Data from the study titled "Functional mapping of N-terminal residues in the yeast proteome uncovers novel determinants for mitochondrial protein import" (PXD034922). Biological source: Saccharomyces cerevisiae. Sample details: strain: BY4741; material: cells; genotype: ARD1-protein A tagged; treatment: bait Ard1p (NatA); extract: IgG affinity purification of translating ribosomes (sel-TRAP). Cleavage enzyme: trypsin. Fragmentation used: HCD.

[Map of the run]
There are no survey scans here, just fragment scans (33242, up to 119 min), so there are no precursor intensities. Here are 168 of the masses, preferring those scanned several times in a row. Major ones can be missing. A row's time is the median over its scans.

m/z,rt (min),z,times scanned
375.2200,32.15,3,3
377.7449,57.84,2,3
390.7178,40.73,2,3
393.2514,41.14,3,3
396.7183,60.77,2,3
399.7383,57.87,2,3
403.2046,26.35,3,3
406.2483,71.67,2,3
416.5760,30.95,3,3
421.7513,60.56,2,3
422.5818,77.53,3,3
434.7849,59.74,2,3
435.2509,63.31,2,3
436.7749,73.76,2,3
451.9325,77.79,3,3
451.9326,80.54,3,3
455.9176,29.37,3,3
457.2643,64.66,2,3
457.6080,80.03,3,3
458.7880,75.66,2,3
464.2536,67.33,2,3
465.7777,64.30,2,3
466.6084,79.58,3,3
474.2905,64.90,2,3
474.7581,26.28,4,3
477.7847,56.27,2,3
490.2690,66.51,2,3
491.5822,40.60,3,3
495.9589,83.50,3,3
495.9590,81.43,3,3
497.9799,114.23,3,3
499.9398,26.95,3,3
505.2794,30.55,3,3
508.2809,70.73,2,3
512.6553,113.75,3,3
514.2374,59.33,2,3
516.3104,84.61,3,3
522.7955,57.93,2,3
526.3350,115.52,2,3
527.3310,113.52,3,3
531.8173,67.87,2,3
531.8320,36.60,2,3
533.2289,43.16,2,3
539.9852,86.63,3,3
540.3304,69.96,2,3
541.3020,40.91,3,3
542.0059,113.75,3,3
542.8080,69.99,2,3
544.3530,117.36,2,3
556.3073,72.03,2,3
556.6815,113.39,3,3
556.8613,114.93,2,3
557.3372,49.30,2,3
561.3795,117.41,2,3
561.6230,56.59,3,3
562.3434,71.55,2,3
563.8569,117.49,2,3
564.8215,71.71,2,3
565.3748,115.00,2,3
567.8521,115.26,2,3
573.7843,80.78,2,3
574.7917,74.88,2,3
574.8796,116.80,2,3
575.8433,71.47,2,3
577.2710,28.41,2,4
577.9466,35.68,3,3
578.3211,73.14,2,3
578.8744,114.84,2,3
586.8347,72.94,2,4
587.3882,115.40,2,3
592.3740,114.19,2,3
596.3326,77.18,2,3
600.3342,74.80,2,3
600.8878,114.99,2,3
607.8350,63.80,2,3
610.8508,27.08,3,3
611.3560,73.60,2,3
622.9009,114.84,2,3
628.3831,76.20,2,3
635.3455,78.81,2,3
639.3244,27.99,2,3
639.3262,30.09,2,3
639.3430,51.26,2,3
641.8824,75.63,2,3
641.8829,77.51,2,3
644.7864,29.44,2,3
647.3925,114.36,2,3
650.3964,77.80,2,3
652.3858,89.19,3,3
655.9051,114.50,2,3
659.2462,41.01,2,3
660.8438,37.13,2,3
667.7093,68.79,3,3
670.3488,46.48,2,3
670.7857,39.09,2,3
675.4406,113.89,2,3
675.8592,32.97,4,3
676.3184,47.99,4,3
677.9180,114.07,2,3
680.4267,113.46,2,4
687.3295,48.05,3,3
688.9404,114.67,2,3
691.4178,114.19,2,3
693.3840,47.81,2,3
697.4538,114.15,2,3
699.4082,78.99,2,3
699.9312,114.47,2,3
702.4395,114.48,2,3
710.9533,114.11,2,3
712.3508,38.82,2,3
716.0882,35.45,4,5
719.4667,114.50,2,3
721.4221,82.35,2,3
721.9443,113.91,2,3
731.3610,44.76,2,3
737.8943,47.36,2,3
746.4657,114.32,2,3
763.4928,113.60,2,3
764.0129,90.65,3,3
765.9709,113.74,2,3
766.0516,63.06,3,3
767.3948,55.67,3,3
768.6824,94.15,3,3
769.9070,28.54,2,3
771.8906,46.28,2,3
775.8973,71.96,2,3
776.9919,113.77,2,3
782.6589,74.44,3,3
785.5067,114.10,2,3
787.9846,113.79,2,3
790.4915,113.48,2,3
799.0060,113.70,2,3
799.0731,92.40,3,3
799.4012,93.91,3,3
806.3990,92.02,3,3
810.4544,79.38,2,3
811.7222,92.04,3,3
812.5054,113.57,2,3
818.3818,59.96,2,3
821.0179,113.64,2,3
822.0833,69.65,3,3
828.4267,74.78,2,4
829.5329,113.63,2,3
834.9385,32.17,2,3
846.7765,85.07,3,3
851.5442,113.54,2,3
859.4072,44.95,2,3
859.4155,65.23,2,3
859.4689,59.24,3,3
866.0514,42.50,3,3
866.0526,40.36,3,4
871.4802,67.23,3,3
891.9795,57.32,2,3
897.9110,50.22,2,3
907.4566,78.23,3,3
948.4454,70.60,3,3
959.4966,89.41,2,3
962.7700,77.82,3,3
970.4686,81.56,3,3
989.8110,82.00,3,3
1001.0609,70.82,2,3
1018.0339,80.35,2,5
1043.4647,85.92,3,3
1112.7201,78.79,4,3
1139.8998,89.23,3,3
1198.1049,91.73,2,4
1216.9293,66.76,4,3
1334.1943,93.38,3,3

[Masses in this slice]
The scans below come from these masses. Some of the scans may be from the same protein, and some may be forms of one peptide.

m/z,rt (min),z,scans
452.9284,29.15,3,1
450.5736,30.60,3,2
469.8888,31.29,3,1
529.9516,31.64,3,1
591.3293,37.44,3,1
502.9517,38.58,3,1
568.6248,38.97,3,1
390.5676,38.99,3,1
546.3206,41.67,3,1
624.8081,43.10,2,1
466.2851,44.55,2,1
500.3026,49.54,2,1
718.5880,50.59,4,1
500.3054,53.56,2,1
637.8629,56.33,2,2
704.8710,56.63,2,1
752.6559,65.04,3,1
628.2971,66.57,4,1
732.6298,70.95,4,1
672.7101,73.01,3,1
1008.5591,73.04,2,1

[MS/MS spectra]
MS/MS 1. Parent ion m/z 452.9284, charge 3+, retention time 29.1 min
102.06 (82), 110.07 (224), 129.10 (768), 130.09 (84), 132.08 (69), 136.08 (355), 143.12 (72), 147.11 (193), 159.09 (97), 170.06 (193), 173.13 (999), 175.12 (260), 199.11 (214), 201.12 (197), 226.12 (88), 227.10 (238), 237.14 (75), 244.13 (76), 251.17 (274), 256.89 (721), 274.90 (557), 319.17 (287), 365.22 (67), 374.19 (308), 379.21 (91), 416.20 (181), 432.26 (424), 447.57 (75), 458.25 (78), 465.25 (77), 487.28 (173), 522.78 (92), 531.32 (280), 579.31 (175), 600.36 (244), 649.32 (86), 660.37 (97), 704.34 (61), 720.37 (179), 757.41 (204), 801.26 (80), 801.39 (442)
Top hit: VHHLLPEVLGSR - secure
Protein: Ribosome biogenesis protein UTP30 (UTP30, P36144)
What each peak is: 432.26 (y4), 374.19 (b3), 319.17 (y3), 531.32 (y5), 175.12 (y1), 600.36 (b5), 110.07 (imm. H), 757.41 (y7), 487.28 (b4), 660.37 (y6), 379.21 (y7^2), 102.06 (imm. E), 237.14 (b2)

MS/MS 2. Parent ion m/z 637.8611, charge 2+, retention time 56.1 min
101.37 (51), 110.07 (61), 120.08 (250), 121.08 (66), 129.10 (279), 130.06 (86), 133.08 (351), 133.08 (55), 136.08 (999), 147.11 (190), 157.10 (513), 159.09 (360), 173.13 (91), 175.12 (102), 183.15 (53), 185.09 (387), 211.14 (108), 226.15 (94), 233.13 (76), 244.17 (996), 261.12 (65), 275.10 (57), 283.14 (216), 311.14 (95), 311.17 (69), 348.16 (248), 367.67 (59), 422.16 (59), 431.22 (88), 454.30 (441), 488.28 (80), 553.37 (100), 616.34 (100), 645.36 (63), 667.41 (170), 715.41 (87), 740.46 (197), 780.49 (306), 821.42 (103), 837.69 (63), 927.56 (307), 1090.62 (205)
Top hit: SPYFINVPIPK - secure
Protein: Activator of SKN7 protein 10 (ASK10, P48361)
What each peak is: 136.08 (imm. Y), 244.17 (y2), 157.10 (a2), 454.30 (y4), 185.09 (b2), 927.56 (y8), 780.49 (y7), 129.10 (y1-H2O), 120.08 (imm. F), 348.16 (b3), 283.14 (int YF-CO), 1090.62 (y9), 147.11 (y1), 667.41 (y6), 211.14 (int PI), 821.42 (b7), 553.37 (y5), 311.14 (int YF), 226.15 (y2-H2O), 233.13 (int PY-CO), 311.17 (int NVP), 261.12 (int PY), 183.15 (int PI-CO)

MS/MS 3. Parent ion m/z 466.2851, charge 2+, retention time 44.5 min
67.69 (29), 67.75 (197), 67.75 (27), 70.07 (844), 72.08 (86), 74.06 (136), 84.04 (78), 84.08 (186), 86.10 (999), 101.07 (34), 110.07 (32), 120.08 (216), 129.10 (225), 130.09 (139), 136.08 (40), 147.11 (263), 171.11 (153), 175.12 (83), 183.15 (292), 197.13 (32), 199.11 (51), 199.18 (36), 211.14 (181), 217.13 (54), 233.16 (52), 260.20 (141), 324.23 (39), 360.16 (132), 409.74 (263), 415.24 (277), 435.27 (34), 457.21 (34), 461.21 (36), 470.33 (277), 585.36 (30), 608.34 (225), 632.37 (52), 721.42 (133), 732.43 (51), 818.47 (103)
Top hit: IPIFNSLK - secure
Protein: Telomere length regulator protein RIF1 (RIF1, P29539)
What each peak is: 86.10 (imm. L/I), 70.07 (imm. P), 183.15 (a2), 147.11 (y1), 409.74 (y7^2), 608.34 (y5), 129.10 (y1-H2O), 120.08 (imm. F), 84.08 (imm. K-NH3), 211.14 (b2), 260.20 (y2), 130.09 (y1-NH3), 721.42 (y6), 818.47 (y7), 324.23 (b3)

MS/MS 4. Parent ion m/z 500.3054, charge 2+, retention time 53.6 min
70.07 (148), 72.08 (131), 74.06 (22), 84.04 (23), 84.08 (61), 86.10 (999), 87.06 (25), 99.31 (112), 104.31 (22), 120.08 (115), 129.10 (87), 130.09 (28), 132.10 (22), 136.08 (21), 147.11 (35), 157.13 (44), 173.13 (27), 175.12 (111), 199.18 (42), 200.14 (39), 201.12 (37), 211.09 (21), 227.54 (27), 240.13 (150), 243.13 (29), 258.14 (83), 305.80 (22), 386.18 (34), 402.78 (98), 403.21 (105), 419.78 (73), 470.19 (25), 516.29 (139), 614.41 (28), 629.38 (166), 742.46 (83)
Top hit: GSLLILPMR - secure
Protein: 56 kDa U1 small nuclear ribonucleoprotein component (SNU56, Q03782)
What each peak is: 86.10 (imm. L/I), 629.38 (y5), 240.13 (b3-H2O), 70.07 (imm. P), 516.29 (y4), 175.12 (y1), 403.21 (y3), 742.46 (y6), 258.14 (b3), 201.12 (int SL), 386.18 (y3-NH3), 173.13 (int SL-CO)

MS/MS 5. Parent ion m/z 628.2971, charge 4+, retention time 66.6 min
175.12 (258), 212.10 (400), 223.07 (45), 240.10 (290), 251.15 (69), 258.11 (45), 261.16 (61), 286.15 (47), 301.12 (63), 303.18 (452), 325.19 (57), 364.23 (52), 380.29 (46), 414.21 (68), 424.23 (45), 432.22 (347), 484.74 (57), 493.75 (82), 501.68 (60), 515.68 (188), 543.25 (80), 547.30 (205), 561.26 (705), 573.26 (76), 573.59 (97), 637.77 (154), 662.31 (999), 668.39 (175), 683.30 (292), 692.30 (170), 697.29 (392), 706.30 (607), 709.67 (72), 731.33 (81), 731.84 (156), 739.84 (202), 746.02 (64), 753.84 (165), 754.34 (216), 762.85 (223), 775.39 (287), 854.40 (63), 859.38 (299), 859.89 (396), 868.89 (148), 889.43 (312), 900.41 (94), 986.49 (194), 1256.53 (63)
Top hit: no peptide assigned

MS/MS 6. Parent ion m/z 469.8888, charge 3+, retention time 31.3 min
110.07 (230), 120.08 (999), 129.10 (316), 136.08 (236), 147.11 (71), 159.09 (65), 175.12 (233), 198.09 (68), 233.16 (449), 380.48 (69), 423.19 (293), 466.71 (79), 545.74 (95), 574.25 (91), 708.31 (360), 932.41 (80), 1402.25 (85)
Top hit: FIGSASHDMTWR - secure
Protein: U4/U6 small nuclear ribonucleoprotein PRP4 (PRP4, P20053)
What each peak is: 120.08 (imm. F), 233.16 (a2), 708.31 (y5), 423.19 (y6^2), 175.12 (y1), 110.07 (imm. H), 545.74 (y9^2), 574.25 (y10^2), 932.41 (y7), 466.71 (y7^2), 159.09 (imm. W)

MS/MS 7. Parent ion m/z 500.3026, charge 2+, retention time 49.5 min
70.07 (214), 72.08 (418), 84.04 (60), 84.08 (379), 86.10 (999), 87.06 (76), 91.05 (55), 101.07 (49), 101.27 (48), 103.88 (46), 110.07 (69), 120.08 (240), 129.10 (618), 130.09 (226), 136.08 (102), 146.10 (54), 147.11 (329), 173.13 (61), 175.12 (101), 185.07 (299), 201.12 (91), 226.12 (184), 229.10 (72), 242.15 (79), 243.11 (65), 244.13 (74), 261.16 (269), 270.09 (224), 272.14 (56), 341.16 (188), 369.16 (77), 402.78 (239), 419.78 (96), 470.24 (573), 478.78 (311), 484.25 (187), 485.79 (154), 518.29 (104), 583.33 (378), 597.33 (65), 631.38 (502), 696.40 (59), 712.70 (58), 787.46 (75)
Top hit: no peptide assigned

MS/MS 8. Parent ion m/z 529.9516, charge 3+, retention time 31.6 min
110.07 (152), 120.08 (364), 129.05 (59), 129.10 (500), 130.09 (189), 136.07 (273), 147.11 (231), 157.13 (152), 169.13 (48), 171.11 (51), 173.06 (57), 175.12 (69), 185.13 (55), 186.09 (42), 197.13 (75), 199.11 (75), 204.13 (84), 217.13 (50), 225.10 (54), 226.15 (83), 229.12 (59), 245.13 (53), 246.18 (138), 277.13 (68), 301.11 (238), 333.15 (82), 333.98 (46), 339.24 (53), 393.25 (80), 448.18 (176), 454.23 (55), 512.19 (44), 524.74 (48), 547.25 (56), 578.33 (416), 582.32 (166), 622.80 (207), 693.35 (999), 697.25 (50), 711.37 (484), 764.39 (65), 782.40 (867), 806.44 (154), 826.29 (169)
Top hit: KPLAGDEAIDGQFVK - secure
Protein: Activator of SKN7 protein 10 (ASK10, P48361)
What each peak is: 693.35 (y6), 782.40 (b8), 129.10 (y1-H2O), 711.37 (b7), 578.33 (y5), 120.08 (imm. F), 301.11 (int DGQ), 147.11 (y1), 130.09 (y1-NH3), 448.18 (int DGQF), 582.32 (b6), 806.44 (y7), 157.13 (int LA-CO), 246.18 (y2), 226.15 (b2), 333.15 (int GQF), 393.25 (y3), 197.13 (y3^2), 764.39 (b8-H2O), 229.12 (int ID), 173.06 (int GD), 185.13 (int LA), 454.23 (int PLAGD), 339.24 (b3), 186.09 (int GQ)

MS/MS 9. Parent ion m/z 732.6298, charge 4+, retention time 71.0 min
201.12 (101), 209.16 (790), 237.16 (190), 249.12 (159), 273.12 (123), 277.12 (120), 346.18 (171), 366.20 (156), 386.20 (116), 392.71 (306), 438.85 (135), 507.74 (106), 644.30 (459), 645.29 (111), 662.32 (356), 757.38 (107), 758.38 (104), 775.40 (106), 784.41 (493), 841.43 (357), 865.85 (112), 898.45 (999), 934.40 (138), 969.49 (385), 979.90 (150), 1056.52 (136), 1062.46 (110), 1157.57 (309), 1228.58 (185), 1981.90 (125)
Top hit: EFISNALLQQSAAAAAIATSAGGPNNLGNR - probable
Protein: RNA-binding protein MRN1 (MRN1, Q08925)
What each peak is: 898.45 (y9), 784.41 (y7), 644.30 (b6-H2O), 969.49 (y10), 841.43 (y8), 662.32 (b6), 1157.57 (y12), 392.71 (y7^2), 1228.58 (y13), 346.18 (y3), 249.12 (a2), 1056.52 (y11), 273.12 (int SNA), 277.12 (b2), 645.29 (b6-NH3), 757.38 (b7-H2O), 775.40 (b7), 758.38 (b7-NH3), 201.12 (int IS)

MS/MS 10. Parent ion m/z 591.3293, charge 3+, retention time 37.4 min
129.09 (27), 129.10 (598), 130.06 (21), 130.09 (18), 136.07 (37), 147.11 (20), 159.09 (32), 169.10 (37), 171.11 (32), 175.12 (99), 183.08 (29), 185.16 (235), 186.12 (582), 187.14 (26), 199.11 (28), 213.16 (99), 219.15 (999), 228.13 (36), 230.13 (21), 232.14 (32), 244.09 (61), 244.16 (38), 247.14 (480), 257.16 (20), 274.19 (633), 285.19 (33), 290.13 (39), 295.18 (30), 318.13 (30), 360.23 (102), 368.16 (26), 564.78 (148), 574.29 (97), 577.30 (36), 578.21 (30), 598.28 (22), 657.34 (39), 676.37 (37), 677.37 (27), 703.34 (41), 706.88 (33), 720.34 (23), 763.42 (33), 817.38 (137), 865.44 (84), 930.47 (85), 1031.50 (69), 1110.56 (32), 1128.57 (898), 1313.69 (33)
Top hit: FVLVGKPTLNENADVR - secure
Protein: Activator of SKN7 protein 10 (ASK10, P48361)
What each peak is: 219.15 (a2), 1128.57 (y10), 274.19 (y2), 186.12 (int GK), 247.14 (b2), 185.16 (int VL-CO), 564.78 (y10^2), 817.38 (y7), 360.23 (b3), 213.16 (int VL), 175.12 (y1), 574.29 (y5), 930.47 (y8), 1031.50 (y9), 244.09 (int NE), 703.34 (y6), 657.34 (y12^2), 228.13 (int LN), 706.88 (y13^2), 285.19 (int VGK), 763.42 (y14^2), 1313.69 (y12), 1110.56 (y10-H2O), 171.11 (int PT-CO), 199.11 (int PT), 257.16 (y2-NH3)

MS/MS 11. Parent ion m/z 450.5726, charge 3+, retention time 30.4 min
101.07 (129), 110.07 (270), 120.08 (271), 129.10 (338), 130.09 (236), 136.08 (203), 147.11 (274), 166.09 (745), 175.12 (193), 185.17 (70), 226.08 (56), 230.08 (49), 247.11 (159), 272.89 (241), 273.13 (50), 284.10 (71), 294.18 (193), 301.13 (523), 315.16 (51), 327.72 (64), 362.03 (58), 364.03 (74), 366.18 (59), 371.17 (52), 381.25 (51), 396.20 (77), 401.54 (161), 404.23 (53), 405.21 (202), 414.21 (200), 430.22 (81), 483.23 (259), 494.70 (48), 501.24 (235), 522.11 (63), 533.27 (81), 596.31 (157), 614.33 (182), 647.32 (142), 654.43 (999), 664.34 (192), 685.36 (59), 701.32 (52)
Top hit: YHLSLANQQFK at M+1 - secure
Protein: Activator of SKN7 protein 10 (ASK10, P48361)
What each peak is: 301.13 (b2), 129.10 (y1-H2O), 147.11 (y1), 120.08 (imm. F), 110.07 (imm. H), 483.23 (b4-H2O), 130.09 (y1-NH3), 501.24 (b4), 136.08 (imm. Y), 405.21 (y3-NH3), 414.21 (b3), 294.18 (y2), 664.34 (y5), 614.33 (b5), 596.31 (b5-H2O), 647.32 (y5-NH3), 101.07 (imm. Q), 533.27 (y4-NH3), 396.20 (b3-H2O), 685.36 (b6), 404.23 (y3-H2O), 371.17 (int NQQ), 273.13 (a2)

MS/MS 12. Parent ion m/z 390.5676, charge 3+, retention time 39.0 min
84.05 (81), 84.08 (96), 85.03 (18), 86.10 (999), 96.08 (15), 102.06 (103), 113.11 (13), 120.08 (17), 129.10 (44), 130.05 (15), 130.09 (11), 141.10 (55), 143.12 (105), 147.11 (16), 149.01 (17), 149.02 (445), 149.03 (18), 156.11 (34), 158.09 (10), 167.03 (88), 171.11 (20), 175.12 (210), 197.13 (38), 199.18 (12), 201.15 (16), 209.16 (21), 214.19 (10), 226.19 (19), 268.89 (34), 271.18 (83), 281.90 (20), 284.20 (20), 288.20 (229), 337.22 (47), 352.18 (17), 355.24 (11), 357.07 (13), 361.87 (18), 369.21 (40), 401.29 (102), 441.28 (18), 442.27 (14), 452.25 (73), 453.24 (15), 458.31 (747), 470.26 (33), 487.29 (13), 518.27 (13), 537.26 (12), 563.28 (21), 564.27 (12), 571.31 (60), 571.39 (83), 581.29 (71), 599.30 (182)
Top hit: EIIEGGLGILR - secure
Protein: Telomere length regulator protein RIF1 (RIF1, P29539)
What each peak is: 86.10 (imm. L/I), 458.31 (y4), 288.20 (y2), 175.12 (y1), 599.30 (b6), 143.12 (int GL-CO), 102.06 (a1), 401.29 (y3), 571.39 (y5), 271.18 (y2-NH3), 84.05 (imm. E-H2O), 581.29 (b6-H2O), 571.31 (a6), 284.20 (int LGI), 171.11 (int GL), 441.28 (y4-NH3), 201.15 (y3^2), 158.09 (y1-NH3)

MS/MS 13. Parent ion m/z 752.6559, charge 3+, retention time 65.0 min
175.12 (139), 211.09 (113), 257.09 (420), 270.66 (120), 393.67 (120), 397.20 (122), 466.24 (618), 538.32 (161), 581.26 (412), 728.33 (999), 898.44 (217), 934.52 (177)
Top hit: EPNDSFFYENDGIFDYQR - probable
Protein: RNA-binding protein MRN1 (MRN1, Q08925)
What each peak is: 728.33 (y5), 466.24 (y3), 581.26 (y4), 898.44 (y7), 175.12 (y1)

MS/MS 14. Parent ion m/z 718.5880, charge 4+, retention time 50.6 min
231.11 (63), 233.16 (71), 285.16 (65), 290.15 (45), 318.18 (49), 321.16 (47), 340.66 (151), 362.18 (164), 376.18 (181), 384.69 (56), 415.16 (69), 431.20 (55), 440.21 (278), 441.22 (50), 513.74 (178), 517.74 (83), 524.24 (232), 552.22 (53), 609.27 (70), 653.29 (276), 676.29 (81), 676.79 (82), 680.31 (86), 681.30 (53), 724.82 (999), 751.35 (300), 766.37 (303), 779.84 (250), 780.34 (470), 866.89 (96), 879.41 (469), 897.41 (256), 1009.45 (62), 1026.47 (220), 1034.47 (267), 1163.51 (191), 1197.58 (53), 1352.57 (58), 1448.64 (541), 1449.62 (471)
Top hit: TQQHNAAQFLGVQPGMEHMIEFSDR - secure
Protein: RNA-binding protein MRN1 (MRN1, Q08925)
What each peak is: 724.82 (y12^2), 1448.64 (y12), 780.34 (y13-NH3^2), 879.41 (b8), 766.37 (y6), 751.35 (b7), 440.21 (b8^2), 653.29 (y5), 1034.47 (y8), 897.41 (y7), 779.84 (y13-H2O^2), 524.24 (y4), 1026.47 (b9), 1163.51 (y9), 376.18 (b7^2), 513.74 (b9^2), 340.66 (b6^2), 866.89 (y15^2), 680.31 (b6), 517.74 (y8^2), 676.79 (y11^2 M+1), 676.29 (y11^2), 609.27 (b5), 415.16 (int PGME), 285.16 (int GVQ), 1009.45 (b9-NH3), 431.20 (b8-H2O^2), 552.22 (int PGMEH), 318.18 (int FLG), 290.15 (y2)

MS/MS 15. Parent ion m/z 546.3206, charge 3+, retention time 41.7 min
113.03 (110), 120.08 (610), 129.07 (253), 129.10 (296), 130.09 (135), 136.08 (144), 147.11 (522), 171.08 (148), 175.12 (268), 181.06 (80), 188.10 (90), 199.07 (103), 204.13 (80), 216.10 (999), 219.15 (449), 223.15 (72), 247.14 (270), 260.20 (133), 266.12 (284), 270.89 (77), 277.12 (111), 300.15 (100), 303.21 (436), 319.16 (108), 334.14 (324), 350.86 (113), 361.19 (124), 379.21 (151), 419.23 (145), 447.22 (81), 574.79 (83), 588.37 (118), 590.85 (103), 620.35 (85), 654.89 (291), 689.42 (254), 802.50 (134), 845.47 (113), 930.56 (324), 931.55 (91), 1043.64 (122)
Top hit: TNIGAHIQLTSQLLK - probable
Protein: Activator of SKN7 protein 10 (ASK10, P48361)
What each peak is: 216.10 (b2), 147.11 (y1), 930.56 (y8), 129.10 (y1-H2O), 654.89 (y12^2), 266.12 (int GAH), 689.42 (y6), 379.21 (int HIQ), 130.09 (y1-NH3), 802.50 (y7), 260.20 (y2), 1043.64 (y9), 588.37 (y5), 199.07 (b2-NH3), 590.85 (y10^2), 188.10 (a2)

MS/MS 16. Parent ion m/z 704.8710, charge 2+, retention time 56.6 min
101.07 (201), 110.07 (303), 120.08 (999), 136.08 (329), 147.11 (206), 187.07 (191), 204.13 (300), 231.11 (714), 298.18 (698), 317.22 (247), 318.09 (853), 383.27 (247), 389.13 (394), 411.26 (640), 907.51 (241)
Top hit: SDDALTNLVYIGK - secure
Protein: Putative methyltransferase YGR283C (YGR283C, P53336)
What each peak is: 318.09 (b3), 389.13 (b4), 136.08 (imm. Y), 204.13 (y2), 317.22 (y3), 907.51 (y8), 147.11 (y1)

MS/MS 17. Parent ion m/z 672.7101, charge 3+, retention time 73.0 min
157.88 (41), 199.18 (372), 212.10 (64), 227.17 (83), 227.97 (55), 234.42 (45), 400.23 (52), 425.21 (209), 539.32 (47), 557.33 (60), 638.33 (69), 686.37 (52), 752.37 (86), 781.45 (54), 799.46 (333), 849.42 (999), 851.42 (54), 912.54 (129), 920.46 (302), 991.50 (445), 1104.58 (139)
Top hit: IIGSSVLEILAAPNFQTSR - secure
Protein: Altered inheritance of mitochondria protein 24, mitochondrial (AIM24, P47127)
What each peak is: 849.42 (y7), 991.50 (y9), 199.18 (a2), 799.46 (b8), 920.46 (y8), 425.21 (y7^2), 1104.58 (y10), 912.54 (b9), 752.37 (y6), 227.17 (b2), 638.33 (y5), 212.10 (int PN), 557.33 (b6), 781.45 (b8-H2O), 539.32 (b6-H2O)

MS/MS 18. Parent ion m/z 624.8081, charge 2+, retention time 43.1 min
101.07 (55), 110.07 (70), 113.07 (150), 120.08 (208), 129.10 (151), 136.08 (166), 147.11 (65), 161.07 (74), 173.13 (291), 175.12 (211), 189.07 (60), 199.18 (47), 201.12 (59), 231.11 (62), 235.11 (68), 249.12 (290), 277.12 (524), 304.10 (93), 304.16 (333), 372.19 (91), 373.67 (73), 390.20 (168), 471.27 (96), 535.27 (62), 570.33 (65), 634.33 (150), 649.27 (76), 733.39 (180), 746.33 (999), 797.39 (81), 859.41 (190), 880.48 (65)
Top hit: EFILPETDER - secure
Protein: Activator of SKN7 protein 10 (ASK10, P48361)
What each peak is: 746.33 (y6), 277.12 (b2), 304.16 (y2), 249.12 (a2), 175.12 (y1), 120.08 (imm. F), 859.41 (y7), 390.20 (b3), 372.19 (b3-H2O), 649.27 (y5), 373.67 (y6^2)

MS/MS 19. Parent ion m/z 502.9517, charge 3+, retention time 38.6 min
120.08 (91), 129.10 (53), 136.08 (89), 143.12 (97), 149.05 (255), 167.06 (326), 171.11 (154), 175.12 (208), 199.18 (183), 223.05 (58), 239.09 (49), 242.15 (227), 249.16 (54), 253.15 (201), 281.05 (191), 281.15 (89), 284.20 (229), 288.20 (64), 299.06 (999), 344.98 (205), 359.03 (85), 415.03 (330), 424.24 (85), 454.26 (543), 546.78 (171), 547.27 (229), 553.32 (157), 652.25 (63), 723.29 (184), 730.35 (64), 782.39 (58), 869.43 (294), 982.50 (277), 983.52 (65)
Top hit: IGLIQLSNDQHLR - secure
Protein: DnaJ-like chaperone JEM1 (JEM1, P40358)
What each peak is: 982.50 (y8), 284.20 (b3), 547.27 (y9-NH3^2), 175.12 (y1), 546.78 (y9-H2O^2), 553.32 (y4), 171.11 (b2), 143.12 (a2), 288.20 (y2), 782.39 (y6)

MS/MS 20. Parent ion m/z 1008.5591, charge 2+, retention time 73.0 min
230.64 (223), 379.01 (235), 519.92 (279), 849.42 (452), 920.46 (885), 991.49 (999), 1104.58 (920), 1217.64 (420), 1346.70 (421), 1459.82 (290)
The same neutral mass as scan 17, at another charge and at about the same time. Recurring here: scan 17's y7, y8, y9 and y10.
Top hit: IIGSSVLEILAAPNFQTSR - probable
Protein: Altered inheritance of mitochondria protein 24, mitochondrial (AIM24, P47127)
What each peak is: 991.49 (y9), 1104.58 (y10), 920.46 (y8), 849.42 (y7), 1346.70 (y12), 1217.64 (y11)

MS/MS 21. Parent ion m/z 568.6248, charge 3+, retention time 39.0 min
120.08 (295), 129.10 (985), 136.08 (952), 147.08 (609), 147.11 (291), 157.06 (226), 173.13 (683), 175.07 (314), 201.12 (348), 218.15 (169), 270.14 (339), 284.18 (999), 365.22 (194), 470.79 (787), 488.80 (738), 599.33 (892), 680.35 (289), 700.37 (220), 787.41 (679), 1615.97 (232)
Top hit: SSLSLNSDLSTPHFAK - probable
Protein: Protein BCK2 (BCK2, P33306)
What each peak is: 129.10 (y1-H2O), 599.33 (y5), 787.41 (y7), 147.08 (a2), 201.12 (y2-NH3), 270.14 (b3-H2O), 175.07 (b2), 120.08 (imm. F), 147.11 (y1), 157.06 (b2-H2O), 700.37 (y6), 365.22 (y3), 218.15 (y2)

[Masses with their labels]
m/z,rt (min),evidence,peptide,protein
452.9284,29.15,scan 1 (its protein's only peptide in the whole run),VHHLLPEVLGSR,UTP30 (rests on one peptide)
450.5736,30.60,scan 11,YHLSLANQQFK at M+1,ASK10
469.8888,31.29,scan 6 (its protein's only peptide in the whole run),FIGSASHDMTWR,PRP4 (rests on one peptide)
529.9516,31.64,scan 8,KPLAGDEAIDGQFVK,ASK10
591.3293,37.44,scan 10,FVLVGKPTLNENADVR,ASK10
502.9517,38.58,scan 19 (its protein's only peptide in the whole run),IGLIQLSNDQHLR,JEM1 (rests on one peptide)
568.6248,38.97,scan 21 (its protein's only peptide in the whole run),SSLSLNSDLSTPHFAK,BCK2 (rests on one peptide)
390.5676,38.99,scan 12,EIIEGGLGILR,RIF1
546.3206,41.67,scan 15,TNIGAHIQLTSQLLK,ASK10
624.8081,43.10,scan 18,EFILPETDER,ASK10
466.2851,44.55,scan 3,IPIFNSLK,RIF1
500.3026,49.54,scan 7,no label,-
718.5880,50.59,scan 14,TQQHNAAQFLGVQPGMEHMIEFSDR,MRN1
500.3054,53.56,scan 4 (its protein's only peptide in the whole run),GSLLILPMR,SNU56 (rests on one peptide)
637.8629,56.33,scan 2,SPYFINVPIPK,ASK10
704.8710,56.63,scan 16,SDDALTNLVYIGK,YGR283C
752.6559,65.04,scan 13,EPNDSFFYENDGIFDYQR,MRN1
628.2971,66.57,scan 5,no label,-
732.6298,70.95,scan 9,EFISNALLQQSAAAAAIATSAGGPNNLGNR,MRN1
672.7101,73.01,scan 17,IIGSSVLEILAAPNFQTSR,AIM24
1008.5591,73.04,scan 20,IIGSSVLEILAAPNFQTSR,AIM24

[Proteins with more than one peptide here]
- Scans 2, 8, 10, 11, 15 and 18: 6 peptides of Activator of SKN7 protein 10 (ASK10, P48361). These scans cover residues 65-85, 96-110, 264-274, 310-324 and 608-623 of its 1146 residues.
- Scans 3 and 12: 2 peptides of Telomere length regulator protein RIF1 (RIF1, P29539). These scans cover residues 215-225 and 1762-1769 of its 1916 residues.
- Scans 9, 13 and 14: 3 peptides of RNA-binding protein MRN1 (MRN1, Q08925). These scans cover residues 83-100 and 377-431 of its 612 residues.